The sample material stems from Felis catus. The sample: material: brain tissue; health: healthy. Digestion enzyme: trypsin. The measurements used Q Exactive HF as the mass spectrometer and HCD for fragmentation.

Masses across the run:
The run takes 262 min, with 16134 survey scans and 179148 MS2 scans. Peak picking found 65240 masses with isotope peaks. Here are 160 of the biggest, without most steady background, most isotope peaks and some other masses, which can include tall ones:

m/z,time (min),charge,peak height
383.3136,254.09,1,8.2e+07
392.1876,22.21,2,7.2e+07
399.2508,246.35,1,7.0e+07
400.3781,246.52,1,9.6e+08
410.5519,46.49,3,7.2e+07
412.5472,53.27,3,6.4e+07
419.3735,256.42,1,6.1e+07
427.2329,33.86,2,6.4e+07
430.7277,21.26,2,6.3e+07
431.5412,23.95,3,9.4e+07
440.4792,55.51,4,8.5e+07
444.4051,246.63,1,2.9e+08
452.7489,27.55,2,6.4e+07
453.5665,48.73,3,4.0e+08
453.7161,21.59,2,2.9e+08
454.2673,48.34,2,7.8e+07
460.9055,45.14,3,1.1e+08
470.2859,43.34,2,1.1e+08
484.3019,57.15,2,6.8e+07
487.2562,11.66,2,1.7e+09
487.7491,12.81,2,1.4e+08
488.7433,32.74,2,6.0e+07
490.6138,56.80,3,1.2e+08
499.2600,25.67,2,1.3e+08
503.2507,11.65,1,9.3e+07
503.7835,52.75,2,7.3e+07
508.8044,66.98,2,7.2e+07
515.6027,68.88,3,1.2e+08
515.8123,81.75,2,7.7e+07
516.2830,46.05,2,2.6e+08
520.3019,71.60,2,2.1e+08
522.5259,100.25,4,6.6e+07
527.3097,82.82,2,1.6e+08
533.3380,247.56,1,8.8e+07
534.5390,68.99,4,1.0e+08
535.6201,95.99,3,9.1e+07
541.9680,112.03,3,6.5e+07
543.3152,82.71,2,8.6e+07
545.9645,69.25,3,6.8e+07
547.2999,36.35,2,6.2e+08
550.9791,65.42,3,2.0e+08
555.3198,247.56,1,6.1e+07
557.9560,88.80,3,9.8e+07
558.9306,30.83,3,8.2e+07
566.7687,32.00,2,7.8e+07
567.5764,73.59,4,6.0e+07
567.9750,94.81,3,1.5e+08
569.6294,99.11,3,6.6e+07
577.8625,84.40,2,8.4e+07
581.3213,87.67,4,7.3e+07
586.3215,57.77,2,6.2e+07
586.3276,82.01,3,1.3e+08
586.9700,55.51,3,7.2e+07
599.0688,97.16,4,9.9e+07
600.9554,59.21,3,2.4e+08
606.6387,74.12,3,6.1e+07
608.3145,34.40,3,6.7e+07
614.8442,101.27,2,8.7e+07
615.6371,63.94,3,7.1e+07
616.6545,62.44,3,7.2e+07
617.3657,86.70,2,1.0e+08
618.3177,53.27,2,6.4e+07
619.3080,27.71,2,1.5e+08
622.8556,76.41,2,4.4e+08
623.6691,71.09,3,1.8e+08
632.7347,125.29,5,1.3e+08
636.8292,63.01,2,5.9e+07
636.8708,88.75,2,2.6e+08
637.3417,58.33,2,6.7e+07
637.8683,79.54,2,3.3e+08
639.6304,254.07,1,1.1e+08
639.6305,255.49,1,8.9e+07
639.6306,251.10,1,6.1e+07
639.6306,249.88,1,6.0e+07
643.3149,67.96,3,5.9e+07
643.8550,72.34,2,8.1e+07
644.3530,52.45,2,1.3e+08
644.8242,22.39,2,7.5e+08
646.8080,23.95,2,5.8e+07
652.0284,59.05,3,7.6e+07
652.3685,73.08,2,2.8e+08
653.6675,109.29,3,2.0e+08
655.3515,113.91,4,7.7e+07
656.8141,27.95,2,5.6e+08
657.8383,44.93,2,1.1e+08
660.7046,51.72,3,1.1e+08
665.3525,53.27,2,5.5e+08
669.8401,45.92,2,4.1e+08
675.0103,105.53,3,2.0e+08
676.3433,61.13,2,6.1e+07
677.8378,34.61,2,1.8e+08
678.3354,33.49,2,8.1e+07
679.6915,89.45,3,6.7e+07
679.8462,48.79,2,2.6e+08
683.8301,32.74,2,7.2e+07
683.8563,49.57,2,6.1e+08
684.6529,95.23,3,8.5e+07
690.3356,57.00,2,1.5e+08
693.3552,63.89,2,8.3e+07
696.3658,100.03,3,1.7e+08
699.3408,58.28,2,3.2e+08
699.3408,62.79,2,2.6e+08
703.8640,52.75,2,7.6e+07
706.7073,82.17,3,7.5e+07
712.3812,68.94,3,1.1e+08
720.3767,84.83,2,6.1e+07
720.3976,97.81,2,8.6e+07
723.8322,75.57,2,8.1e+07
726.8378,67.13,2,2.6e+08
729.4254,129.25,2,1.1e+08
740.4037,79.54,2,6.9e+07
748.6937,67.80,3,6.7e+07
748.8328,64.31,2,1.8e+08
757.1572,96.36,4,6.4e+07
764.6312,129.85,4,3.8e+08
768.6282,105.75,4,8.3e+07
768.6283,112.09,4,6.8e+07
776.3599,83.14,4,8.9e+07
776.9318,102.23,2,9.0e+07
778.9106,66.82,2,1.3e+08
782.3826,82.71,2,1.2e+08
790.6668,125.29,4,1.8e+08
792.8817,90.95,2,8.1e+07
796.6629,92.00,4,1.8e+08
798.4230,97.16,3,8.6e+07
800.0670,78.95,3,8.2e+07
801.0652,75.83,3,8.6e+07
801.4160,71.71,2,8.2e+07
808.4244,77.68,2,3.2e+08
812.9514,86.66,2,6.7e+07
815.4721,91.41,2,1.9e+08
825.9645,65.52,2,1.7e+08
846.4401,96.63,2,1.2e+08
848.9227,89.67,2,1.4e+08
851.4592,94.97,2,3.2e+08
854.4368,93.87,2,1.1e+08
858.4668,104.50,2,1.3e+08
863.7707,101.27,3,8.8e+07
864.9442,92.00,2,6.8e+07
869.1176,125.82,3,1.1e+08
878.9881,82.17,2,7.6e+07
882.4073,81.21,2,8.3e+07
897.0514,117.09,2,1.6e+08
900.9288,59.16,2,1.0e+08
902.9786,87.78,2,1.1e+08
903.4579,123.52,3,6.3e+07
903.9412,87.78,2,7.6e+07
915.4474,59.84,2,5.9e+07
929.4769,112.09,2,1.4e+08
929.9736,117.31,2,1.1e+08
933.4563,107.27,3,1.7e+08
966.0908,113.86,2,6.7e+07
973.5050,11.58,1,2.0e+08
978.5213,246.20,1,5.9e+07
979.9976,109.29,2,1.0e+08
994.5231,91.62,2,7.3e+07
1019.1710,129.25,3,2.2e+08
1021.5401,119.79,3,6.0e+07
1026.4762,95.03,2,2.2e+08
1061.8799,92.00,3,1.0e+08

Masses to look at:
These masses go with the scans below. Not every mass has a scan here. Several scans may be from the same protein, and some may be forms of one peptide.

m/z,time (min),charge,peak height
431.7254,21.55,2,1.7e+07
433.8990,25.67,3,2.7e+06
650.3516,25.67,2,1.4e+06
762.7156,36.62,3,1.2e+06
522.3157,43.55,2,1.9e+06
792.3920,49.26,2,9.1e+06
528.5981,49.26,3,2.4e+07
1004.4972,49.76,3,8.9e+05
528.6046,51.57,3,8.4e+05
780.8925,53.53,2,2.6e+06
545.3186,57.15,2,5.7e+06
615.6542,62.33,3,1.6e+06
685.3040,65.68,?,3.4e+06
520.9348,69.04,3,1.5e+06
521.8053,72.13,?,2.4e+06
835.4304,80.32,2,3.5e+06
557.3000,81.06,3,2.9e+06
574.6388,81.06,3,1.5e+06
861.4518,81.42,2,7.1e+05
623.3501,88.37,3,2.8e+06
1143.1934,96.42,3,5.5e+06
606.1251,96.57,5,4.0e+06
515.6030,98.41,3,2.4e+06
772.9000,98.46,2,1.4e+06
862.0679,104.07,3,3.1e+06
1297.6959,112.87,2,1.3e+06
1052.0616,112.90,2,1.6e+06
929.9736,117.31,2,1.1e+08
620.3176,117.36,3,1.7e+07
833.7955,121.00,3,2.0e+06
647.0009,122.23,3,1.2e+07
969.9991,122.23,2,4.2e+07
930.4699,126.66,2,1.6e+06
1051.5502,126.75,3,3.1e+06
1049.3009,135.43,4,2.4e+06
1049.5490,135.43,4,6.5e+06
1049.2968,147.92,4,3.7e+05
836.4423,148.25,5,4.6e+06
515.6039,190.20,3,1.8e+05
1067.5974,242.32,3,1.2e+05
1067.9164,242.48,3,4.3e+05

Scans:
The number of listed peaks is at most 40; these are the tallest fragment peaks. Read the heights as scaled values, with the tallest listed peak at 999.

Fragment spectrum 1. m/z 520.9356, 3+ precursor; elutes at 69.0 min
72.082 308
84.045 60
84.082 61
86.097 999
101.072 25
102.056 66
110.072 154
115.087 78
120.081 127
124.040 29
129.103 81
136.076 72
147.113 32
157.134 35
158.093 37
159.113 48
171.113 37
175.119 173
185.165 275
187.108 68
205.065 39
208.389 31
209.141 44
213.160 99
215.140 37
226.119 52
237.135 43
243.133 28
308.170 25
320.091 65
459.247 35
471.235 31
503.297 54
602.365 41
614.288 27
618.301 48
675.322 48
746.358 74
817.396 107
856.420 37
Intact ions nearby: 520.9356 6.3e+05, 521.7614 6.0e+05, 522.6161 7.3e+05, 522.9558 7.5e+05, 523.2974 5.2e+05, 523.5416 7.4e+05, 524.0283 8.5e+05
Fragment assignments: 72.082 immonium V | 84.045 immonium E-H2O | 86.097 immonium L/I | 102.056 immonium E | 110.072 immonium H | 120.081 immonium F | 158.093 y1-NH3 | 171.113 int. IG | 175.119 y1 | 185.165 a2 | 205.065 int. GM(ox) | 213.160 b2 | 320.091 int. GM(ox)D | 459.247 y3 | 675.322 y5 | 746.358 y6 | 817.396 y7
Peptide candidates: {"IVIGM(ox)DVAASEFHR": 0.90}
Source protein: phosphopyruvate hydratase (ENO2, A0ABI7YLD6)
Likely also present: HVAYFPQIVSVAAR, charge 3, m/z 519.96; its peaks: 237.135 b2 | 308.170 b3 | 471.235 b4 | 503.297 y5 | 602.365 y6 | 618.301 b5

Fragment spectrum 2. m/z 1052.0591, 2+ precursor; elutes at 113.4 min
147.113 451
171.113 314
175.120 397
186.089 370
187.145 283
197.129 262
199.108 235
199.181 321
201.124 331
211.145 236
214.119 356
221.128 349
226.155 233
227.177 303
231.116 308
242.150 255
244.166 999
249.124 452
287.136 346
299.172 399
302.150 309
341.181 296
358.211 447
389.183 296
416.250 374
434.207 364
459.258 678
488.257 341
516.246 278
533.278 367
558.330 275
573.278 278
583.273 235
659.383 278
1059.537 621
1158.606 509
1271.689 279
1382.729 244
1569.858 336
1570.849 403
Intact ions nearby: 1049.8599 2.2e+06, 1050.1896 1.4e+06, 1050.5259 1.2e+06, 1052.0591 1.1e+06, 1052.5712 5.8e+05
Fragment assignments: 147.113 y1 | 171.113 int. GI | 186.089 int. AN | 201.124 int. TV | 214.119 int. NV | 221.128 a2 | 226.155 y2-H2O | 231.116 b2-H2O | 242.150 int. IQ | 244.166 y2 | 249.124 b2 | 287.136 int. TAN | 299.172 int. GIQ | 302.150 b3-H2O | 341.181 y3-NH3 | 358.211 y3 | 434.207 b4 | 459.258 y4 | 516.246 b5-NH3 | 533.278 b5 | 558.330 y5 | 573.278 b6-NH3 | 659.383 y6 | 1059.537 y10 | 1158.606 y11 | 1271.689 y12 | 1382.729 y13-NH3 | 1569.858 y15 | 1570.849 y15 13C
Peptide candidates: {"FTANVGIQIVGDDLTVTNPK selected as M+1": 0.80, "FTANVGIQ(deam)IVGDDLTVTNPK": 0.10}
Source protein: phosphopyruvate hydratase (ENO2, A0ABI7YLD6)

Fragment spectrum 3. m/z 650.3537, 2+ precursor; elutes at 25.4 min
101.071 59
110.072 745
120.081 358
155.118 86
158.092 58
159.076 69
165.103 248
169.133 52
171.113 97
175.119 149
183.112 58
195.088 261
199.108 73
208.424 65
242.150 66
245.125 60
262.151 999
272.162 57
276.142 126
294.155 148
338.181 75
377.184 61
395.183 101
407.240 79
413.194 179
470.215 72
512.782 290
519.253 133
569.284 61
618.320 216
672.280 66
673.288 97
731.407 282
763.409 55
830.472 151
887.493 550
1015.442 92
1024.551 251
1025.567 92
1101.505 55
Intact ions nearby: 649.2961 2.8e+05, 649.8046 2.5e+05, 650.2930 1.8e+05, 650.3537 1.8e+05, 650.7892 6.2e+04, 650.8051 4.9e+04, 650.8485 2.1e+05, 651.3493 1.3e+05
Fragment assignments: 101.071 immonium Q | 110.072 immonium H | 120.081 immonium F | 158.092 y1-NH3 | 171.113 int. VA | 175.119 y1 | 195.088 int. HG | 242.150 int. VAA | 245.125 y2-NH3 | 262.151 y2 | 294.155 int. HGV | 377.184 y3 | 395.183 b3-H2O | 407.240 int. HGVI | 413.194 b3 | 470.215 b4 | 512.782 y10++ | 519.253 y5 | 569.284 b5 | 618.320 y6 | 731.407 y7 | 830.472 y8 | 887.493 y9 | 1024.551 y10
Peptide candidates: {"FQHGVIVAADSR": 0.99}
Source protein: Proteasome subunit beta (PSMB5, A0ABI7XV33)

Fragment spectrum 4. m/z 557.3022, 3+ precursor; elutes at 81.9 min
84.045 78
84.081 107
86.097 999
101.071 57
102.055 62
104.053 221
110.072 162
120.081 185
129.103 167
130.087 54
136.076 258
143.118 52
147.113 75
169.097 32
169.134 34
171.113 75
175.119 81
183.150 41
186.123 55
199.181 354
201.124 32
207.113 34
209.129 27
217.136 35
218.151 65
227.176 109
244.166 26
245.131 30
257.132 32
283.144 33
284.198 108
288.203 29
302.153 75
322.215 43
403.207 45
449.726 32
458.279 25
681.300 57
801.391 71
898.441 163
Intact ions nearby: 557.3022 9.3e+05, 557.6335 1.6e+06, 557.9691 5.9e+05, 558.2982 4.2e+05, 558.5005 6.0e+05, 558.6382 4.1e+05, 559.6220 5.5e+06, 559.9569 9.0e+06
Fragment assignments: 84.081 immonium K-NH3 | 86.097 immonium L/I | 104.053 immonium M | 110.072 immonium H | 129.103 y1-H2O | 130.087 y1-NH3 | 136.076 immonium Y | 143.118 int. LG-CO | 147.113 y1 | 169.097 int. PA | 171.113 int. LG | 199.181 a2 | 201.124 y2-NH3 | 217.136 int. LM-CO | 218.151 y2 | 227.176 b2 | 245.131 int. LM | 284.198 int. ILG | 302.153 int. GLM | 403.207 int. PPAH | 449.726 y8++ | 681.300 int. PPAHYD | 801.391 y7 | 898.441 y8
Peptide candidates: {"LILGLMMPPAHYDAK": 0.90}
Source protein: Annexin (ANXA6, A0ABI7Y8N5)

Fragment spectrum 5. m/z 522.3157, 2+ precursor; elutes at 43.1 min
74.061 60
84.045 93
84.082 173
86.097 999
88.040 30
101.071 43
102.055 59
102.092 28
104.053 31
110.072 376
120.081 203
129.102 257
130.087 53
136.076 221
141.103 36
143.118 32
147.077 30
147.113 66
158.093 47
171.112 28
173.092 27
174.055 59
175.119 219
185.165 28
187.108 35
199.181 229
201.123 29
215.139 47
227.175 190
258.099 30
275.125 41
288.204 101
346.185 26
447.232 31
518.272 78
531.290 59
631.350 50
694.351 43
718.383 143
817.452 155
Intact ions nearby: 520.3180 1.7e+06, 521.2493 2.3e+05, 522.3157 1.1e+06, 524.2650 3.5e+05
Fragment assignments: 74.061 immonium T | 86.097 immonium L/I | 158.093 y1-NH3 | 173.092 int. AT | 175.119 y1 | 187.108 int. VS | 199.181 a2 | 201.123 int. SL | 227.175 b2 | 346.185 y3 | 447.232 y4 | 518.272 y5 | 631.350 y6 | 718.383 y7 | 817.452 y8
Peptide candidates: {"ILVSLATGNR": 0.99}
Source protein: Annexin (ANXA6, A0ABI7Y8N5)

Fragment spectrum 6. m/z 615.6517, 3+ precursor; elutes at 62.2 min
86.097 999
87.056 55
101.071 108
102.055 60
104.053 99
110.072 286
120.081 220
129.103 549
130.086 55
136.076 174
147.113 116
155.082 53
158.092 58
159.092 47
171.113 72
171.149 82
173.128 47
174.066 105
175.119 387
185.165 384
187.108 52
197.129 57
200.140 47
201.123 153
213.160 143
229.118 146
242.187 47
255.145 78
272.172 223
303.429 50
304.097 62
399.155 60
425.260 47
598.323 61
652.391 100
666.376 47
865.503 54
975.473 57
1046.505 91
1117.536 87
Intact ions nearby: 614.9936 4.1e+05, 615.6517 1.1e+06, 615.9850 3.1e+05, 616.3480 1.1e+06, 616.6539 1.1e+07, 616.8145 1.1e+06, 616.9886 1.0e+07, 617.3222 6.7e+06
Fragment assignments: 86.097 immonium L/I | 102.055 immonium E | 104.053 immonium M | 110.072 immonium H | 120.081 immonium F | 129.103 y1-H2O | 130.086 y1-NH3 | 147.113 y1 | 171.113 int. IG | 185.165 a2 | 187.108 y2-NH3 | 213.160 b2 | 304.097 int. GMD | 975.473 y8 | 1046.505 y9 | 1117.536 y10
Peptide candidates: {"IVIGMDVAASEFHRDGK": 0.90}
Source protein: phosphopyruvate hydratase (ENO2, A0ABI7YLD6)

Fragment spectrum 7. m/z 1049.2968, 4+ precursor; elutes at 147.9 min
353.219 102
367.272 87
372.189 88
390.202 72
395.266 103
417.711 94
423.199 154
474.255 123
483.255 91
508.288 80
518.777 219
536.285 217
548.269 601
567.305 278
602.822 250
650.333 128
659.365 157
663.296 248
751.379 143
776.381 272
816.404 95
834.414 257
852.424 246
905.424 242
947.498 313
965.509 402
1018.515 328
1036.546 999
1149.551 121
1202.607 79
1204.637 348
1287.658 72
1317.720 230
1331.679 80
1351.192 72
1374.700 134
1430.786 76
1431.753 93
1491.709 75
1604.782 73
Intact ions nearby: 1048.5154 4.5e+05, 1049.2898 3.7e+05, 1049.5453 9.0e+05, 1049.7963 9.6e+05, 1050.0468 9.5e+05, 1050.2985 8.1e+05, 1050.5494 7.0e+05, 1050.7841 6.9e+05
Fragment assignments: 353.219 int. IAPA | 372.189 y3-H2O | 390.202 y3 | 395.266 int. PALI | 417.711 b8-H2O++ | 423.199 b4 | 474.255 b9-H2O++ | 483.255 b9++ | 508.288 a5 | 518.777 b10++ | 536.285 b5 | 548.269 y5 | 567.305 b11++ | 602.822 b12++ | 650.333 b6 | 659.365 b13++ | 663.296 y6 | 751.379 b7 | 776.381 y7 | 834.414 b8-H2O | 852.424 b8 | 905.424 y8 | 947.498 b9-H2O | 965.509 b9 | 1018.515 y9 | 1036.546 b10 | 1204.637 b12 | 1317.720 b13
Peptide candidates: {"AVDHINTTIAPALISSGLSVVEQEKLDNLM(ox)LELDGTENK": 0.90}
Source protein: phosphopyruvate hydratase (ENO2, A0ABI7YLD6)

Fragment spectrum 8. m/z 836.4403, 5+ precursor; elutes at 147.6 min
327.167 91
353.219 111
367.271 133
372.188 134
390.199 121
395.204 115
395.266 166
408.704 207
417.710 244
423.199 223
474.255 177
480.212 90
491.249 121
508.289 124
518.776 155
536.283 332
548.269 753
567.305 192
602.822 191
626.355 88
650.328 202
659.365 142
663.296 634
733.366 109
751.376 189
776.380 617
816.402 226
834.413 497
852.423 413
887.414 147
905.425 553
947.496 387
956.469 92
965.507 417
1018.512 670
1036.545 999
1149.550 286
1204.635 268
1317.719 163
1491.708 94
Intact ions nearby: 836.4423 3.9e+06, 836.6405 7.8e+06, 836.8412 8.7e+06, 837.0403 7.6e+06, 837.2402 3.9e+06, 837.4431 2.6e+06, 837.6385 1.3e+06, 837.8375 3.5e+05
Against scan 7, the neutral mass is about 15.99 Da lighter. Shared peaks include that scan's b13, b13++, y3, y5, y6, y7, y8 and y9.
Fragment assignments: 353.219 int. IAPA | 372.188 y3-H2O | 390.199 y3 | 395.204 a4 | 395.266 int. PALI | 417.710 b8-H2O++ | 423.199 b4 | 474.255 b9-H2O++ | 491.249 y4 | 508.289 a5 | 518.776 b10++ | 536.283 b5 | 548.269 y5 | 567.305 b11++ | 602.822 b12++ | 650.328 b6 | 659.365 b13++ | 663.296 y6 | 733.366 b7-H2O | 751.376 b7 | 776.380 y7 | 834.413 b8-H2O | 852.423 b8 | 887.414 y8-H2O | 905.425 y8 | 947.496 b9-H2O | 965.507 b9 | 1018.512 y9 | 1036.545 b10 | 1149.550 y10 | 1204.635 b12 | 1317.719 b13 | 1491.708 y13
Peptide candidates: {"AVDHINTTIAPALISSGLSVVEQEKLDNLMLELDGTENK": 0.99}
Source protein: phosphopyruvate hydratase (ENO2, A0ABI7YLD6)

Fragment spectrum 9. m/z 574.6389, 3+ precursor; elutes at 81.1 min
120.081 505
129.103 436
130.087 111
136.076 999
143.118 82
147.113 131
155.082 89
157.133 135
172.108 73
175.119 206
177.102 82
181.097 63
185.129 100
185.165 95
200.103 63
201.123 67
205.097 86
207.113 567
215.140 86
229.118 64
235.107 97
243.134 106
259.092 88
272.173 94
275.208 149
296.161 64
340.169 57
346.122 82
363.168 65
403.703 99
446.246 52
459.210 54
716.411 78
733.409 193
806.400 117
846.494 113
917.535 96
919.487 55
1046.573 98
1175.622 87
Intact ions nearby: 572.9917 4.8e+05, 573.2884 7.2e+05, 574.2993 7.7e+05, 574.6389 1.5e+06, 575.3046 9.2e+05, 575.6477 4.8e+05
Fragment assignments: 129.103 y1-H2O | 130.087 y1-NH3 | 136.076 immonium Y | 147.113 y1 | 157.133 int. AL-CO | 172.108 int. QA-CO | 185.129 int. AL | 200.103 int. QA | 201.123 int. LS | 207.113 a2 | 215.140 int. LE-CO | 235.107 b2 | 243.134 int. LE | 259.092 int. EE | 275.208 y2 | 346.122 int. SEE | 363.168 b3 | 459.210 int. LSEE | 733.409 y6 | 846.494 y7 | 917.535 y8 | 1046.573 y9 | 1175.622 y10
Peptide candidates: {"AYQALEEALSEEIKK": 0.99}
Source protein: guanylate kinase (GUK1, A0ABI7ZRL9)

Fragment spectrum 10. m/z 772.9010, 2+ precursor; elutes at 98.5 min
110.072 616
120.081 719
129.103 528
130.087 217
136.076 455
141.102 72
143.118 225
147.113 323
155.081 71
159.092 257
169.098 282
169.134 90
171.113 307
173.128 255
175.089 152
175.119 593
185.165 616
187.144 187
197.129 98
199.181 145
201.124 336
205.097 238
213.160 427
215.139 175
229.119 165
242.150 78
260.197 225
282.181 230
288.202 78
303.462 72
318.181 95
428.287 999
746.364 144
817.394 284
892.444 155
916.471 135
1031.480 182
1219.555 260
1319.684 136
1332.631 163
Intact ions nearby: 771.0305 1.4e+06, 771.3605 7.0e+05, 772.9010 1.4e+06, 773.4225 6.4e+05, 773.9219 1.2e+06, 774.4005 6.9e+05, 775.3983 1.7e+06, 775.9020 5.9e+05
Relative to scan 1, the neutral mass is about 16.00 Da lighter. Recurring here: that scan's b2, y1, y6 and y7.
Fragment assignments: 110.072 immonium H | 120.081 immonium F | 175.119 y1 | 185.165 a2 | 213.160 b2 | 242.150 int. VAA | 746.364 y6 | 817.394 y7 | 916.471 y8 | 1031.480 y9 | 1219.555 y11 | 1332.631 y12
Peptide candidates: {"IVIGMDVAASEFHR": 0.99}
Source protein: phosphopyruvate hydratase (ENO2, A0ABI7YLD6)

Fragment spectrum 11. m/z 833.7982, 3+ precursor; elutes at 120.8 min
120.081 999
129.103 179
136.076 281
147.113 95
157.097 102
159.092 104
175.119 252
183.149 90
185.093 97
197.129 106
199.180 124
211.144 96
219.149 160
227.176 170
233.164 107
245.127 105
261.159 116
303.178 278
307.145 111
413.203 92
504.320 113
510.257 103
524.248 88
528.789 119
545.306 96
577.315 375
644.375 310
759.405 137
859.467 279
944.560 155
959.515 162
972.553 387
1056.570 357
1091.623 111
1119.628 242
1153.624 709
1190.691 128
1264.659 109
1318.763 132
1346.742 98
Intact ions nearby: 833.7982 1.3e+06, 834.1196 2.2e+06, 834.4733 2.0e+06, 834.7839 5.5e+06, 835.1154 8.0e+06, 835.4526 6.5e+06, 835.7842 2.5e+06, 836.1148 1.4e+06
Fragment assignments: 120.081 immonium F | 136.076 immonium Y | 157.097 int. PS-CO | 175.119 y1 | 183.149 int. PI-CO | 185.093 int. PS | 211.144 int. PI | 233.164 int. IF-CO | 261.159 int. IF | 303.178 y2 | 413.203 int. PSLD | 510.257 int. PPSLD | 528.789 y9++ | 545.306 y4 | 577.315 y10++ | 644.375 y5 | 759.405 y6 | 859.467 b7 | 944.560 a8 | 959.515 y8 | 972.553 b8 | 1056.570 y9 | 1091.623 a9 | 1119.628 b9 | 1153.624 y10 | 1264.659 y11-NH3 | 1318.763 a11 | 1346.742 b11
Peptide candidates: {"TDLRPIYIFVQPPSLDVLEQR": 0.99}
Source protein: guanylate kinase (GUK1, A0ABI7ZRL9)

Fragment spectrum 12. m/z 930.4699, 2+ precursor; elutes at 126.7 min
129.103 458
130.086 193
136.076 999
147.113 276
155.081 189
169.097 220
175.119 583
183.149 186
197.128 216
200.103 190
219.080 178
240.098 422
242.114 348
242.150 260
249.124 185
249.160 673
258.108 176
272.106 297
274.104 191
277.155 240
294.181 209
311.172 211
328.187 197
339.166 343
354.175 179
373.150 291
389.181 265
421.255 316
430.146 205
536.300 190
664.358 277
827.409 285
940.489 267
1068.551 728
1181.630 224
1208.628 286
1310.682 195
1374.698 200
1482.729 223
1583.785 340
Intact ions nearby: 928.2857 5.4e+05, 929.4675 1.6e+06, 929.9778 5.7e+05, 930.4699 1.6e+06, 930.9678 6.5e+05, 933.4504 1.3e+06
Fragment assignments: 136.076 immonium Y | 175.119 y1 | 242.150 int. LGA | 249.160 a2 | 274.104 int. TGD | 277.155 b2 | 421.255 y3 | 827.409 y6 | 940.489 y7 | 1068.551 y9 | 1181.630 y10 | 1310.682 y11 | 1482.729 y13 | 1583.785 y14
Peptide candidates: {"YITGDQ(deam)LGALYQDFVR": 0.98}
Source protein: phosphopyruvate hydratase (ENO2, A0ABI7YLD6)

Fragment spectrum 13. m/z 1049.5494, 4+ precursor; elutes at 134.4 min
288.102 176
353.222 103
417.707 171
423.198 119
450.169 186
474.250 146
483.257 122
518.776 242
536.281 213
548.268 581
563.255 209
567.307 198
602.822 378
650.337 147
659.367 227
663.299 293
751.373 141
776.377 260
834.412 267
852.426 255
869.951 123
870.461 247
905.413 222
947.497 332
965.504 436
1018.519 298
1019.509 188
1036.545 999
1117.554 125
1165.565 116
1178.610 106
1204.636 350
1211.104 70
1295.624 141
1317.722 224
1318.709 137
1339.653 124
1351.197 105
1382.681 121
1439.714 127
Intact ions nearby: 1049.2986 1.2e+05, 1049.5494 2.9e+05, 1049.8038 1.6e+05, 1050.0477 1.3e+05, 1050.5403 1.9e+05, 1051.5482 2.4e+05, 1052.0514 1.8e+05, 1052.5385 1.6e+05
Fragment assignments: 353.222 int. IAPA | 417.707 b8-H2O++ | 423.198 b4 | 474.250 b9-H2O++ | 483.257 b9++ | 518.776 b10++ | 536.281 b5 | 548.268 y5 | 567.307 b11++ | 602.822 b12++ | 650.337 b6 | 659.367 b13++ | 663.299 y6 | 751.373 b7 | 776.377 y7 | 834.412 b8-H2O | 852.426 b8 | 905.413 y8 | 947.497 b9-H2O | 965.504 b9 | 1018.519 y9 | 1019.509 b10-NH3 | 1036.545 b10 | 1117.554 y19++ | 1204.636 b12 | 1295.624 y23++ | 1317.722 b13 | 1382.681 y25++
Peptide candidates: {"AVDHINTTIAPALISSGLSVVEQEKLDNLM(ox)LELDGTENK selected as M+1": 0.80, "other": 0.20}
Source protein: phosphopyruvate hydratase (ENO2, A0ABI7YLD6), if the peptide is right

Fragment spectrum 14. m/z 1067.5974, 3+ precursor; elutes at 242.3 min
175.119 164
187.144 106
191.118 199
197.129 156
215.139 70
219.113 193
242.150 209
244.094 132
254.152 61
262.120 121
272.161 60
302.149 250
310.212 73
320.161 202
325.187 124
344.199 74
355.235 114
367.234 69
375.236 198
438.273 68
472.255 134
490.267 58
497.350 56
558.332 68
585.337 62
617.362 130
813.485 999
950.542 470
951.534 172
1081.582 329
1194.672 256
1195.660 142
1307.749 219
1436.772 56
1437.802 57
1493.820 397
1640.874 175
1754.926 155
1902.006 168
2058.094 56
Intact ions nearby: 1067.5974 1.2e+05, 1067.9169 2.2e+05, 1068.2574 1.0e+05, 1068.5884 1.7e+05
Fragment assignments: 175.119 y1 | 187.144 int. TL-CO | 191.118 a2 | 197.129 int. PV | 215.139 int. TL | 219.113 b2 | 242.150 int. GLA | 244.094 int. GEG | 254.152 int. TLG-H2O | 262.120 int. FN | 272.161 int. TLG | 302.149 b3-H2O | 310.212 int. PVL | 320.161 b3 | 355.235 int. LGLA | 375.236 y3 | 472.255 b5-H2O | 490.267 b5 | 585.337 b6-H2O | 617.362 y5 | 813.485 y7 | 950.542 y8 | 1081.582 y9 | 1194.672 y10 | 1307.749 y11 | 1493.820 y13 | 1640.874 y14 | 1754.926 y15 | 1902.006 y16 | 2058.094 y18
Peptide candidates: {"AFTLGLAGLLGEGVFNFGELLMHPVLESLR": 0.99}
Source protein: 26S proteasome non-ATPase regulatory subunit 13 (PSMD13, A0ABI7W4U7)

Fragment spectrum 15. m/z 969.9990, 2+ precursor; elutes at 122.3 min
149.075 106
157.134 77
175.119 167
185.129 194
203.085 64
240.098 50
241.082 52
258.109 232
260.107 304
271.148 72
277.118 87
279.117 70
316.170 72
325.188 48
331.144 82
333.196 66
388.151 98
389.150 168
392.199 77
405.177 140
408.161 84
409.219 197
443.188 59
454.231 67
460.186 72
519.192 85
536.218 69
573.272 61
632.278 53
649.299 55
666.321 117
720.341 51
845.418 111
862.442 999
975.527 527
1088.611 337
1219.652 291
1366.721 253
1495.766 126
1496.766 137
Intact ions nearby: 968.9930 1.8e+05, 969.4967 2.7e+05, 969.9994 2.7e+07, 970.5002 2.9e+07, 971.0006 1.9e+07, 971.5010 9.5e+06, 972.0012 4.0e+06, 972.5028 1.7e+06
Fragment assignments: 157.134 a2 | 175.119 y1 | 185.129 b2 | 203.085 int. AM | 240.098 int. QE-H2O | 258.109 int. QE | 260.107 int. MQ | 277.118 int. EF | 279.117 int. FM | 316.170 b3 | 325.188 int. PVGA | 331.144 int. AMQ | 389.150 int. MQE | 392.199 int. FMI | 405.177 int. QEF | 408.161 int. EFM | 409.219 y3 | 454.231 int. PVGAE | 460.186 int. AMQE | 536.218 int. MQEF | 573.272 b5 | 649.299 y6-NH3 | 666.321 y6 | 720.341 b6 | 845.418 y8-NH3 | 862.442 y8 | 975.527 y9 | 1088.611 y10 | 1219.652 y11 | 1366.721 y12 | 1495.766 y13 | 1496.766 y13 13C
Peptide candidates: {"LAMQEFMILPVGAESFR": 0.99}
Source protein: phosphopyruvate hydratase (ENO2, A0ABI7YLD6)

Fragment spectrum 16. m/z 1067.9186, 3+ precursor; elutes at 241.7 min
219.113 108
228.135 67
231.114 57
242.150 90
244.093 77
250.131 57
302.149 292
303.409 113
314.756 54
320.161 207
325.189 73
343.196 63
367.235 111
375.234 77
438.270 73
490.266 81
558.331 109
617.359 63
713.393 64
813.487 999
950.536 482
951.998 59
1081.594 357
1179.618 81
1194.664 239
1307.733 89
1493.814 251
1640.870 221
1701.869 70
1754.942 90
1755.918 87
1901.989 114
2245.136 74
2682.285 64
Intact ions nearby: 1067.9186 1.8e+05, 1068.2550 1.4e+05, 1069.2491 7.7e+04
Against scan 14, the neutral mass is about 0.96 Da heavier. Recurring here: that scan's y5, y7, y8, y9, y10, y11, y13 and y14. Moved by the same mass: that scan's y15 to 1755.918.
Fragment assignments: 219.113 b2 | 242.150 int. GLA | 244.093 int. GEG | 302.149 b3-H2O | 320.161 b3 | 375.234 y3 | 490.266 b5 | 617.359 y5 | 713.393 b8-H2O | 813.487 y7 | 950.536 y8 | 951.998 y16++ | 1081.594 y9 | 1179.618 y21++ | 1194.664 y10 | 1307.733 y11 | 1493.814 y13 | 1640.870 y14 | 1755.918 y15 | 2245.136 y20
Peptide candidates: {"AFTLGLAGLLGEGVFN(deam)FGELLMHPVLESLR": 0.85, "AFTLGLAGLLGEGVFNFGELLMHPVLESLR selected as M+1": 0.10}
Source protein: 26S proteasome non-ATPase regulatory subunit 13 (PSMD13, A0ABI7W4U7)

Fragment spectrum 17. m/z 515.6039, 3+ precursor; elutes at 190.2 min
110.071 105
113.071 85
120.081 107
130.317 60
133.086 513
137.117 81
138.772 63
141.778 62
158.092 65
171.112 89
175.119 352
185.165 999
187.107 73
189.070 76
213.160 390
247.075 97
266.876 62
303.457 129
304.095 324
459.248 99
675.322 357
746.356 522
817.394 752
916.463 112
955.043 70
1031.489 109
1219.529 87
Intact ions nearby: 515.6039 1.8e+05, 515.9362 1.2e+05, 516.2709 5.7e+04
The same neutral mass as scan 10, in a different charge state, but 92 min later. Shared peaks include scan 10's b2, y1, y6, y7, y8 and y9.
Fragment assignments: 110.071 immonium H | 120.081 immonium F | 158.092 y1-NH3 | 171.112 int. IG | 175.119 y1 | 185.165 a2 | 189.070 int. GM | 213.160 b2 | 247.075 int. MD | 304.095 int. GMD | 459.248 y3 | 675.322 y5 | 746.356 y6 | 817.394 y7 | 916.463 y8 | 1031.489 y9
Peptide candidates: {"IVIGMDVAASEFHR": 0.99}
Source protein: phosphopyruvate hydratase (ENO2, A0ABI7YLD6)

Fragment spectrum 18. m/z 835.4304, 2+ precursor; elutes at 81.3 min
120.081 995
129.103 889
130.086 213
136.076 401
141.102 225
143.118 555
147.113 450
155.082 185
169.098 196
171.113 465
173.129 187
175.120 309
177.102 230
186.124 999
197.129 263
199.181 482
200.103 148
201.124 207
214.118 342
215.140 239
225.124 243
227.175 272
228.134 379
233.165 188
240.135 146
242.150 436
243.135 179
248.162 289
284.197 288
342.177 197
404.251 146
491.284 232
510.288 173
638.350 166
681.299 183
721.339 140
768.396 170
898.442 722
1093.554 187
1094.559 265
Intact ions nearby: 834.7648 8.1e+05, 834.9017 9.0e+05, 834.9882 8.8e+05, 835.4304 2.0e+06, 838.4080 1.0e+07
The same neutral mass as scan 4, in a different charge state. Recurring here: scan 4's b2, y1 and y8.
Fragment assignments: 129.103 y1-H2O | 130.086 y1-NH3 | 136.076 immonium Y | 147.113 y1 | 199.181 a2 | 201.124 y2-NH3 | 227.175 b2 | 284.197 int. ILG | 681.299 int. PPAHYD | 898.442 y8
Peptide candidates: {"LILGLMMPPAHYDAK": 0.60, "other": 0.40}
Source protein: Annexin (ANXA6, A0ABI7Y8N5), if the peptide is right
Likely also present: NVQAEEMVEFSSGLK, charge 2, m/z 834.41; its peaks: 214.118 b2 | 342.177 b3 | 404.251 y4 | 491.284 y5 | 638.350 y6

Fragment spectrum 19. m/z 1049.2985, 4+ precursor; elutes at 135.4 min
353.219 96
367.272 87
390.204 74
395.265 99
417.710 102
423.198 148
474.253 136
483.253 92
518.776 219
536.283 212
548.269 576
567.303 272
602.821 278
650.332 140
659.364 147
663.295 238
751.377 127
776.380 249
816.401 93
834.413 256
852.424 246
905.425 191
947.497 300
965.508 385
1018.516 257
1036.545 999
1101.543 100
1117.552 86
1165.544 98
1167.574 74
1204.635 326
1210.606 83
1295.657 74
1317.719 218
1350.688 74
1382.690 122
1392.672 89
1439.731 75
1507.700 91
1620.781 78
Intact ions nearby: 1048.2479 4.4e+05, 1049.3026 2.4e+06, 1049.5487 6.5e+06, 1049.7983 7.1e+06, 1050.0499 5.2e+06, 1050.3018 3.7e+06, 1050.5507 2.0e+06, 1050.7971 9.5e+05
The same precursor as scan 7, but 12 min earlier. Recurring here: that scan's b13, b13++, y3, y5, y6, y7, y8 and y9.
Fragment assignments: 353.219 int. IAPA | 390.204 y3 | 395.265 int. PALI | 417.710 b8-H2O++ | 423.198 b4 | 474.253 b9-H2O++ | 483.253 b9++ | 518.776 b10++ | 536.283 b5 | 548.269 y5 | 567.303 b11++ | 602.821 b12++ | 650.332 b6 | 659.364 b13++ | 663.295 y6 | 751.377 b7 | 776.380 y7 | 834.413 b8-H2O | 852.424 b8 | 905.425 y8 | 947.497 b9-H2O | 965.508 b9 | 1018.516 y9 | 1036.545 b10 | 1101.543 y10-CH4SO | 1117.552 y19++ | 1165.544 y10 | 1204.635 b12 | 1210.606 y21++ | 1295.657 y23++ | 1317.719 b13 | 1350.688 y25-CH4SO++ | 1382.690 y25++ | 1392.672 y12 | 1507.700 y13 | 1620.781 y14
Peptide candidates: {"AVDHINTTIAPALISSGLSVVEQEKLDNLM(ox)LELDGTENK": 0.99}
Source protein: phosphopyruvate hydratase (ENO2, A0ABI7YLD6)

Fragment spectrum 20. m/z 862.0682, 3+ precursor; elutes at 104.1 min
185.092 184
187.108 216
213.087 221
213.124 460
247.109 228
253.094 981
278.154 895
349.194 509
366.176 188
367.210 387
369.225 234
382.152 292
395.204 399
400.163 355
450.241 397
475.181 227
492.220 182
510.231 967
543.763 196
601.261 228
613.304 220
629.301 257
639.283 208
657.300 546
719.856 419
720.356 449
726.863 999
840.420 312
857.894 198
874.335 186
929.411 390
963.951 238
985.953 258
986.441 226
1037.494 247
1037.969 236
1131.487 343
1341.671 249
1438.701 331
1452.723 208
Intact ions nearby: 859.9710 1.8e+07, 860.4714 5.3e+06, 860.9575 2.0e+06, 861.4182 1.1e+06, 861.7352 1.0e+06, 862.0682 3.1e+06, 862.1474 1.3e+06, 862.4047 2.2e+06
Fragment assignments: 185.092 int. PS | 213.087 int. PD | 253.094 int. HD | 278.154 y2 | 349.194 y3 | 366.176 int. IHD | 367.210 a4 | 395.204 b4 | 400.163 int. HDF | 450.241 y4 | 475.181 int. DFPD | 492.220 b5-H2O | 510.231 b5 | 613.304 y5 | 639.283 b6-H2O | 657.300 b6 | 726.863 y13++ | 929.411 b17++ | 963.951 y17++ | 985.953 b18++ | 1037.494 y18++ | 1131.487 b10 | 1452.723 y13
Peptide candidates: {"GSIHDFPDFDPSRDAEALYTAMK selected as M+1": 0.90}
Source protein: Annexin (ANXA6, A0ABI7Y8N5)

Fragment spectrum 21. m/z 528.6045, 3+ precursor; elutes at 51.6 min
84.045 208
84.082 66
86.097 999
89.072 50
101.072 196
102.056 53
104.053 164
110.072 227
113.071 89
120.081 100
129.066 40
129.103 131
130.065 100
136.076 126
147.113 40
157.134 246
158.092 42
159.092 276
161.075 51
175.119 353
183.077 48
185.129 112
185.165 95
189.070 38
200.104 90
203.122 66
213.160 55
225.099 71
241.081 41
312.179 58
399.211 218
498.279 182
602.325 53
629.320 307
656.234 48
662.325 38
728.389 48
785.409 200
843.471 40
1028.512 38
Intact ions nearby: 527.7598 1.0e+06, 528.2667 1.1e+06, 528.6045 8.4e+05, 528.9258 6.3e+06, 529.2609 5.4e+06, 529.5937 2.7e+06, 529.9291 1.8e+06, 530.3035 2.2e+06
Fragment assignments: 84.045 immonium E-H2O | 86.097 immonium L/I | 101.072 immonium Q | 102.056 immonium E | 104.053 immonium M | 110.072 immonium H | 157.134 a2 | 158.092 y1-NH3 | 159.092 immonium W | 175.119 y1 | 185.129 b2 | 200.104 int. AQ | 225.099 int. SH | 312.179 y2 | 399.211 y3 | 498.279 y4 | 629.320 y5 | 728.389 y6 | 785.409 y7 | 1028.512 y9
Peptide candidates: {"LAQENGWGVMVSHR": 0.99}
Source protein: phosphopyruvate hydratase (ENO2, A0ABI7YLD6)

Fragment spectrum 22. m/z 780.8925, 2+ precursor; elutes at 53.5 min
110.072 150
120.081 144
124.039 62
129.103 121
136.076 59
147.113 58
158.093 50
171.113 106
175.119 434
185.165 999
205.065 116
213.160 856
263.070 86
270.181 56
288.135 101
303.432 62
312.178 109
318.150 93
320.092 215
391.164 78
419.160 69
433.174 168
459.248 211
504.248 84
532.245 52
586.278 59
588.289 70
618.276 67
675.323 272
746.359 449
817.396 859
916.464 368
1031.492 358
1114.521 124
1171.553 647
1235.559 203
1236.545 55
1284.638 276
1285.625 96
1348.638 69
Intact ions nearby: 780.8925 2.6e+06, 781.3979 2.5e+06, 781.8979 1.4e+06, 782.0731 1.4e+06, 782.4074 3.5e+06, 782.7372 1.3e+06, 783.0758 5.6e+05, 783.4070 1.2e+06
The same neutral mass as scan 1, at another charge, but 15 min earlier. Recurring here: scan 1's b2, y1, y3, y5, y6 and y7.
Fragment assignments: 110.072 immonium H | 120.081 immonium F | 158.093 y1-NH3 | 171.113 int. IG | 175.119 y1 | 185.165 a2 | 205.065 int. GM(ox) | 213.160 b2 | 263.070 int. M(ox)D | 270.181 int. VIG | 312.178 y2 | 318.150 int. IGM(ox) | 320.092 int. GM(ox)D | 419.160 int. GM(ox)DV | 433.174 int. IGM(ox)D | 459.248 y3 | 586.278 y11-CH4SO++ | 588.289 y4 | 618.276 y11++ | 675.323 y5 | 746.359 y6 | 817.396 y7 | 916.464 y8 | 1031.492 y9 | 1171.553 y11-CH4SO | 1235.559 y11 | 1284.638 y12-CH4SO | 1348.638 y12
Peptide candidates: {"IVIGM(ox)DVAASEFHR": 0.99}
Source protein: phosphopyruvate hydratase (ENO2, A0ABI7YLD6)

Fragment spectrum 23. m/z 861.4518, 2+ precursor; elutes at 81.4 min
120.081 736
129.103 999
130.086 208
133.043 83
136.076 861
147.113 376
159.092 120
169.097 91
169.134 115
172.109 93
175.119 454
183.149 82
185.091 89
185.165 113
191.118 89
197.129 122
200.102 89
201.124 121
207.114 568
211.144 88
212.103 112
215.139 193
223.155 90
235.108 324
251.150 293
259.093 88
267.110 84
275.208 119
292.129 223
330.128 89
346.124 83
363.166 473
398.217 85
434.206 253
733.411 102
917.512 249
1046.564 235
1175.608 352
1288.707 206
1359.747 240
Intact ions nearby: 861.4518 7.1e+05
The same neutral mass as scan 9, at another charge and at about the same time. Recurring here: scan 9's b2, b3, y1, y2, y6, y9 and y10.
Fragment assignments: 129.103 y1-H2O | 130.086 y1-NH3 | 136.076 immonium Y | 147.113 y1 | 172.109 int. QA-CO | 200.102 int. QA | 201.124 int. LS | 207.114 a2 | 235.108 b2 | 259.093 int. EE | 275.208 y2 | 292.129 int. YQ | 330.128 int. EEA | 346.124 int. SEE | 363.166 b3 | 434.206 b4 | 733.411 y6 | 1046.564 y9 | 1175.608 y10 | 1288.707 y11 | 1359.747 y12
Peptide candidates: {"AYQALEEALSEEIKK": 0.99}
Source protein: guanylate kinase (GUK1, A0ABI7ZRL9)

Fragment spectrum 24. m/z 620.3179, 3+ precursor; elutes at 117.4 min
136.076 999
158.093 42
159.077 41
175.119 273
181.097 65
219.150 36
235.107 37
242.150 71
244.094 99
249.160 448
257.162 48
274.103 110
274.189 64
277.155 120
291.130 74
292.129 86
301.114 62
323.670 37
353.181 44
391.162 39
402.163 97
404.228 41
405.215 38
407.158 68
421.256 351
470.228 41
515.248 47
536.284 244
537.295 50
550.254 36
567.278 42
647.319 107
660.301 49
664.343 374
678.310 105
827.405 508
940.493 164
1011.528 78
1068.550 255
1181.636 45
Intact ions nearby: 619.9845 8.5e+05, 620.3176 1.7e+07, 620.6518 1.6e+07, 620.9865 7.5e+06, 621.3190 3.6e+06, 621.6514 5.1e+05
Relative to scan 12, the neutral mass is about 0.99 Da lighter. Shared peaks include that scan's b2, y1, y3, y6, y7, y9 and y10.
Fragment assignments: 136.076 immonium Y | 158.093 y1-NH3 | 159.077 int. TG | 175.119 y1 | 242.150 int. QL | 244.094 int. DQ | 249.160 a2 | 257.162 y2-NH3 | 274.103 int. TGD | 274.189 y2 | 277.155 b2 | 292.129 int. YQ | 301.114 int. GDQ | 323.670 y5-H2O++ | 391.162 int. QDF | 402.163 int. TGDQ | 404.228 y3-NH3 | 405.215 int. LYQ | 407.158 int. YQD | 421.256 y3 | 536.284 y4 | 550.254 b5 | 647.319 y5-NH3 | 660.301 b6-H2O | 664.343 y5 | 678.310 b6 | 827.405 y6 | 940.493 y7 | 1011.528 y8 | 1068.550 y9 | 1181.636 y10
Peptide candidates: {"YITGDQLGALYQDFVR": 0.99}
Source protein: phosphopyruvate hydratase (ENO2, A0ABI7YLD6)

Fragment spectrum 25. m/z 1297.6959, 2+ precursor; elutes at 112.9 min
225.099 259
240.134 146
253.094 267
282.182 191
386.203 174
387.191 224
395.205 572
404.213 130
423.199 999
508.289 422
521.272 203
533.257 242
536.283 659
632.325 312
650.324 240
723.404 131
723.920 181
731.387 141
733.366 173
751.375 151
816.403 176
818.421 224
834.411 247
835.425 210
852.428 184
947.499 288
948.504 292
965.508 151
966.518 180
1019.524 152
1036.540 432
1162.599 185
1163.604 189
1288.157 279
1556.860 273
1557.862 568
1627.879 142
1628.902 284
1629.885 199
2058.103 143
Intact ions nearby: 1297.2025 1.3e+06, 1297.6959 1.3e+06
Fragment assignments: 225.099 int. DH-CO | 240.134 int. APA | 253.094 int. DH | 282.182 int. IAP | 386.203 y3-H2O | 387.191 y3-NH3 | 395.205 a4 | 404.213 y3 | 423.199 b4 | 508.289 a5 | 533.257 y4 | 536.283 b5 | 632.325 y5 | 650.324 b6 | 731.387 y6 | 733.366 b7-H2O | 751.375 b7 | 818.421 y7 | 834.411 b8-H2O | 852.428 b8 | 947.499 b9-H2O | 948.504 b9-H2O 13C | 965.508 b9 | 966.518 b9 13C | 1019.524 b10-NH3 | 1036.540 b10 | 1162.599 y11 | 1163.604 y11 13C | 1556.860 y15 | 1557.862 y15 13C | 1627.879 y16
Peptide candidates: {"AVDHINTTIAPALISSGLSVVEQEK selected as M+2": 0.99}
Source protein: phosphopyruvate hydratase (ENO2, A0ABI7YLD6)

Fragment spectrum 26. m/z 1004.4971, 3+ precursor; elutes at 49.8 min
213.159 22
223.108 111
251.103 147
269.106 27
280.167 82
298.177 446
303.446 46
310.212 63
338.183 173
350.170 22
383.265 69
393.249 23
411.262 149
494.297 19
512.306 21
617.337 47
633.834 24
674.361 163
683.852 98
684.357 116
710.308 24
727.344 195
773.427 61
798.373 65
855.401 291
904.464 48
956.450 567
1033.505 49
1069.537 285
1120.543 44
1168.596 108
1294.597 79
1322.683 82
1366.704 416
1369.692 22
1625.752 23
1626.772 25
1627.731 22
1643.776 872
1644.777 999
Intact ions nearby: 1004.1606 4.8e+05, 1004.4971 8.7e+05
Fragment assignments: -
Peptide candidates: no reliable match

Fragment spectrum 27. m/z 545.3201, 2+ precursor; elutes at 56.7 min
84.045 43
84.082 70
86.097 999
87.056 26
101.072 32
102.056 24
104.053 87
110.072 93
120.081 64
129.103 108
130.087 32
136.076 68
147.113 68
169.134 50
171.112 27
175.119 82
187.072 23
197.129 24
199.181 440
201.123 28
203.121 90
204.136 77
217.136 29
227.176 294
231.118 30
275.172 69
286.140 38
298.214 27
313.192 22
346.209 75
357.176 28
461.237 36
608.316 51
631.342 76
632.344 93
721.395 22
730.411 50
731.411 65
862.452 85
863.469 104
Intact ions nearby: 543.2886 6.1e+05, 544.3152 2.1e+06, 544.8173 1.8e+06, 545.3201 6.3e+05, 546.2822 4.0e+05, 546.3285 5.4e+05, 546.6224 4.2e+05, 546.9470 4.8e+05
Fragment assignments: 86.097 immonium L/I | 136.076 immonium Y | 171.112 int. LG | 175.119 y1 | 199.181 a2 | 227.176 b2 | 298.214 b3 | 608.316 y6 | 721.395 y7 | 863.469 y9
Peptide candidates: {"LIAALGAYAAR": 0.99}
Source protein: Protein tyrosine phosphatase receptor type N2 (PTPRN2, A0ABI7VQE4)
Likely also present: KQMRILMVGLDAAGK, charge 3, m/z 544.31; its peaks: 147.113 y1 | 204.136 y2 | 275.172 y3 | 346.209 y4 | 461.237 y5 | 631.342 y7 | 730.411 y8

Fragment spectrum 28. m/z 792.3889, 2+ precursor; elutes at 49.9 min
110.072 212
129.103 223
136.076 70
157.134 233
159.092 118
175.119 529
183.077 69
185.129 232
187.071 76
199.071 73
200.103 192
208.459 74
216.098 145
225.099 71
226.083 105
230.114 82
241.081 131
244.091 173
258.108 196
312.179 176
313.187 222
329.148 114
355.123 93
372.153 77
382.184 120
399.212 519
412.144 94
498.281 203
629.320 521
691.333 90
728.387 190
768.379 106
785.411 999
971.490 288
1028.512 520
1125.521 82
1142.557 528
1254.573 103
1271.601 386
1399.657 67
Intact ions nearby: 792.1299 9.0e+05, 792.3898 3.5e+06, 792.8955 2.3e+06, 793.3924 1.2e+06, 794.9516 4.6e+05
The same neutral mass as scan 21, in a different charge state, but 2 min earlier. The peaks in common include scan 21's y1, y2, y3, y4, y5, y6, y7 and y9.
Fragment assignments: 110.072 immonium H | 157.134 a2 | 159.092 immonium W | 175.119 y1 | 185.129 b2 | 200.103 int. AQ | 216.098 int. EN-CO | 225.099 int. SH | 226.083 int. EN-H2O | 230.114 int. QE-CO | 244.091 int. EN | 258.108 int. QE | 312.179 y2 | 313.187 b3 | 329.148 int. AQE | 372.153 int. QEN | 382.184 y3-NH3 | 399.212 y3 | 498.281 y4 | 629.320 y5 | 691.333 y12-H2O++ | 728.387 y6 | 768.379 y7-NH3 | 785.411 y7 | 971.490 y8 | 1028.512 y9 | 1125.521 y10-NH3 | 1142.557 y10 | 1271.601 y11 | 1399.657 y12
Peptide candidates: {"LAQENGWGVMVSHR": 0.99}
Source protein: phosphopyruvate hydratase (ENO2, A0ABI7YLD6)

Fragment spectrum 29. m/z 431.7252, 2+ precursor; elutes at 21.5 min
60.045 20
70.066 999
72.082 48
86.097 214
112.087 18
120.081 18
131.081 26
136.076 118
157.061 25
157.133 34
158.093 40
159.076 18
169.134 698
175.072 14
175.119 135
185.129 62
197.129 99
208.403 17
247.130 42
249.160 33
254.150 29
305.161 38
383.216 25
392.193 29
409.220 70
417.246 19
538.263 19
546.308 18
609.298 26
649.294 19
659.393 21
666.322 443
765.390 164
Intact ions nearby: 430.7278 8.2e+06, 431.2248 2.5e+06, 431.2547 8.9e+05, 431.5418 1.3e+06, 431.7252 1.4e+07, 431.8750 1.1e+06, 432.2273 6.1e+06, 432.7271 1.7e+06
Against scan 15, the neutral mass is about 1076.55 Da lighter. Recurring here: scan 15's y1, y3 and y6.
Fragment assignments: 60.045 immonium S | 70.066 immonium P | 72.082 immonium V | 112.087 immonium R-NH3 | 120.081 immonium F | 158.093 y1-NH3 | 169.134 a2 | 175.119 y1 | 197.129 b2 | 254.150 b3 | 305.161 y2-NH3 | 392.193 y3-NH3 | 409.220 y3 | 538.263 y4 | 609.298 y5 | 649.294 y6-NH3 | 666.322 y6 | 765.390 y7
Peptide candidates: {"PVGAESFR": 0.99}
Source protein: phosphopyruvate hydratase (ENO2, A0ABI7YLD6)

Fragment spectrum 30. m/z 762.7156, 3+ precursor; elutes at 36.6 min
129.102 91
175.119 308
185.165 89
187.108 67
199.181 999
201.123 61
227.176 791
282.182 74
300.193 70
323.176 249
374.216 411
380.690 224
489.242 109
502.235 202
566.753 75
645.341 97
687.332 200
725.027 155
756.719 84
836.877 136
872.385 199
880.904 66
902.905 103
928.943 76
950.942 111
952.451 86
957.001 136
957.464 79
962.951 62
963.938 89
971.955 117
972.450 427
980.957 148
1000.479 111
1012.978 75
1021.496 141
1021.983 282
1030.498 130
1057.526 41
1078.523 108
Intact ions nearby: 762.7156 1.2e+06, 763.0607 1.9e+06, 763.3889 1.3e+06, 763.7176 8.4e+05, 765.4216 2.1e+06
Fragment assignments: 175.119 y1 | 187.108 int. VS | 199.181 a2 | 201.123 int. SL | 227.176 b2 | 282.182 int. LVS-H2O | 300.193 int. LVS | 323.176 y5++ | 374.216 y3 | 380.690 y6++ | 489.242 y4 | 502.235 y9++ | 566.753 y10++ | 645.341 y5 | 687.332 y19+++ | 725.027 y20+++ | 756.719 precursor-H2O+++ | 836.877 y15-NH3++ | 872.385 y7-NH3 | 880.904 y16++ | 971.955 y18-H2O++ | 972.450 y18-NH3++ | 980.957 y18++ | 1021.496 y19-H2O++ | 1021.983 y19-NH3++ | 1030.498 y19++ | 1078.523 y20-NH3++
Peptide candidates: {"ILVSLATGNREEGGEDRDQAR": 0.99}
Source protein: Annexin (ANXA6, A0ABI7Y8N5)

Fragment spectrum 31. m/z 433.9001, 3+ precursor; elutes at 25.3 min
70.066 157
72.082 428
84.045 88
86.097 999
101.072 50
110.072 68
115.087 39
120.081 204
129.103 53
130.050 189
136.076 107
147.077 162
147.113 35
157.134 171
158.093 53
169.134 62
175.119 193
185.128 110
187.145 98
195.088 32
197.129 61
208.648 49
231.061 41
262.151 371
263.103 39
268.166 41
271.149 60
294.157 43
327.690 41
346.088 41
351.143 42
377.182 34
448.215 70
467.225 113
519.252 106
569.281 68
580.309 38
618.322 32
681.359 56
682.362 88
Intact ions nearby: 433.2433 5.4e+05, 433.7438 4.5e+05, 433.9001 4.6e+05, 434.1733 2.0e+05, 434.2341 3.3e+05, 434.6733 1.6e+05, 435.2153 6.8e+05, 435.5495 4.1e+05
The same neutral mass as scan 3, in a different charge state and at about the same time. Recurring here: scan 3's b5, y1, y2, y3, y5 and y6.
Fragment assignments: 72.082 immonium V | 84.045 immonium Q-NH3 | 86.097 immonium L/I | 101.072 immonium Q | 110.072 immonium H | 120.081 immonium F | 158.093 y1-NH3 | 175.119 y1 | 195.088 int. HG | 262.151 y2 | 294.157 int. HGV | 377.182 y3 | 448.215 y4 | 519.252 y5 | 569.281 b5 | 618.322 y6 | 682.362 b6
Peptide candidates: {"FQHGVIVAADSR": 0.99}
Source protein: Proteasome subunit beta (PSMB5, A0ABI7XV33)

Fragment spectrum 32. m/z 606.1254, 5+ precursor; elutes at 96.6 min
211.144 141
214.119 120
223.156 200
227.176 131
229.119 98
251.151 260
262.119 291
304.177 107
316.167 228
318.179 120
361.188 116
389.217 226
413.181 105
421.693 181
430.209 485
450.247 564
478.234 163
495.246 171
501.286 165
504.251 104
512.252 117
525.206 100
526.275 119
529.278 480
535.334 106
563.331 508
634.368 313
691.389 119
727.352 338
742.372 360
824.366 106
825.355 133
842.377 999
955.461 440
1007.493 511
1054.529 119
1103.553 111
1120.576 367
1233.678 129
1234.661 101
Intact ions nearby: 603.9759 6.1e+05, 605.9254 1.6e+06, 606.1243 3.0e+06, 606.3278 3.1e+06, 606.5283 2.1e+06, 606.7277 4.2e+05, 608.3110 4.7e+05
Fragment assignments: 211.144 int. LP | 214.119 int. NV | 223.156 a2 | 227.176 int. LI | 229.119 int. DL | 251.151 b2 | 262.119 int. FN | 304.177 b3-H2O | 316.167 int. PAF | 318.179 y3 | 361.188 int. FNV | 389.217 y4 | 413.181 y9-NH3++ | 421.693 y9++ | 430.209 int. PAFN | 450.247 b4 | 478.234 y10++ | 495.246 y15+++ | 504.251 b10++ | 526.275 y5 | 529.278 int. PAFNV | 535.334 a5 | 563.331 b5 | 634.368 b6 | 691.389 b7 | 727.352 y8 | 742.372 y15++ | 824.366 y9-H2O | 825.355 y9-NH3 | 842.377 y9 | 955.461 y10 | 1007.493 b10 | 1054.529 y11 | 1103.553 b11-NH3 | 1120.576 b11
Peptide candidates: {"HIAQLAGNSDLILPVPAFNVIN(deam)GGSHAGNK selected as M+1": 0.90}
Source protein: phosphopyruvate hydratase (ENO2, A0ABI7YLD6)

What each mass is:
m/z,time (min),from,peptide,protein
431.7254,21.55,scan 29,PVGAESFR,ENO2
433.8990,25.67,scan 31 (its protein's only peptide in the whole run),FQHGVIVAADSR,PSMB5 (rests on one peptide)
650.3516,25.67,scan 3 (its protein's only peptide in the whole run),FQHGVIVAADSR,PSMB5 (rests on one peptide)
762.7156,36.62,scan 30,ILVSLATGNREEGGEDRDQAR,ANXA6
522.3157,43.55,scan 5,ILVSLATGNR,ANXA6
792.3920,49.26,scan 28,LAQENGWGVMVSHR,ENO2
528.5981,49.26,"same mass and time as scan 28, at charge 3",LAQENGWGVMVSHR,ENO2
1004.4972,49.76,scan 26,unassigned,-
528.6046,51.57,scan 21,LAQENGWGVMVSHR,ENO2
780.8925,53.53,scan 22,IVIGM(ox)DVAASEFHR,ENO2
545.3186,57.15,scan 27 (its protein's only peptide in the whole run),LIAALGAYAAR,PTPRN2 (rests on one peptide)
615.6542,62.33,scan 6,IVIGMDVAASEFHRDGK,ENO2
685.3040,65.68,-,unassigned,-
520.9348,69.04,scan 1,IVIGM(ox)DVAASEFHR,ENO2
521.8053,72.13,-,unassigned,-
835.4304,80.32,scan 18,LILGLMMPPAHYDAK (uncertain),"ANXA6, if the peptide is right"
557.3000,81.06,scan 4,LILGLMMPPAHYDAK,ANXA6
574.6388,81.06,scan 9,AYQALEEALSEEIKK,GUK1
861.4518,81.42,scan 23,AYQALEEALSEEIKK,GUK1
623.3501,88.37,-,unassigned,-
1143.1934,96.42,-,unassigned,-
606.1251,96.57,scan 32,HIAQLAGNSDLILPVPAFNVIN(deam)GGSHAGNK selected as M+1,ENO2
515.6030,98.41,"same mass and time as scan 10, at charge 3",IVIGMDVAASEFHR,ENO2
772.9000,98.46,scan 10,IVIGMDVAASEFHR,ENO2
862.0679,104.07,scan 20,GSIHDFPDFDPSRDAEALYTAMK selected as M+1,ANXA6
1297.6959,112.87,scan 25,AVDHINTTIAPALISSGLSVVEQEK selected as M+2,ENO2
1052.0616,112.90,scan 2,FTANVGIQIVGDDLTVTNPK selected as M+1 (uncertain),ENO2
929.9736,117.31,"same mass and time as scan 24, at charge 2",YITGDQLGALYQDFVR,ENO2
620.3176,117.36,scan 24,YITGDQLGALYQDFVR,ENO2
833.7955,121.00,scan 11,TDLRPIYIFVQPPSLDVLEQR,GUK1
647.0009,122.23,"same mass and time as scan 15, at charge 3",LAMQEFMILPVGAESFR,ENO2
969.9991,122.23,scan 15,LAMQEFMILPVGAESFR,ENO2
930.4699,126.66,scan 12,YITGDQ(deam)LGALYQDFVR,ENO2
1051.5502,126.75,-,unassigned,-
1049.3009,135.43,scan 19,AVDHINTTIAPALISSGLSVVEQEKLDNLM(ox)LELDGTENK,ENO2
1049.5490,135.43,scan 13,AVDHINTTIAPALISSGLSVVEQEKLDNLM(ox)LELDGTENK selected as M+1 (uncertain),"ENO2, if the peptide is right"
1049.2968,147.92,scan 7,AVDHINTTIAPALISSGLSVVEQEKLDNLM(ox)LELDGTENK,ENO2
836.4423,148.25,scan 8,AVDHINTTIAPALISSGLSVVEQEKLDNLMLELDGTENK,ENO2
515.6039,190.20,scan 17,IVIGMDVAASEFHR,ENO2
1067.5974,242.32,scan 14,AFTLGLAGLLGEGVFNFGELLMHPVLESLR,PSMD13
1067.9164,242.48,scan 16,AFTLGLAGLLGEGVFN(deam)FGELLMHPVLESLR,PSMD13

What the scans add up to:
- Scans 1, 2, 6, 7, 8, 10, 12, 15, 17, 19, 21, 22, 24, 25, 28, 29 and 32: 10 peptides of phosphopyruvate hydratase (ENO2, A0ABI7YLD6). These scans cover residues 98-136, 166-212, 273-289, 303-318, 340-359 and 392-405 of its 467 residues. Scan 13 may belong here too.
- Scans 4, 5, 20 and 30: 4 peptides of Annexin (ANXA6, A0ABI7Y8N5). These scans cover residues 79-101, 495-509 and 567-587 of its 734 residues. Scan 18 may belong here too.
- Scans 9, 11 and 23: 2 peptides of guanylate kinase (GUK1, A0ABI7ZRL9). These scans cover residues 213-233 and 277-291 of its 298 residues.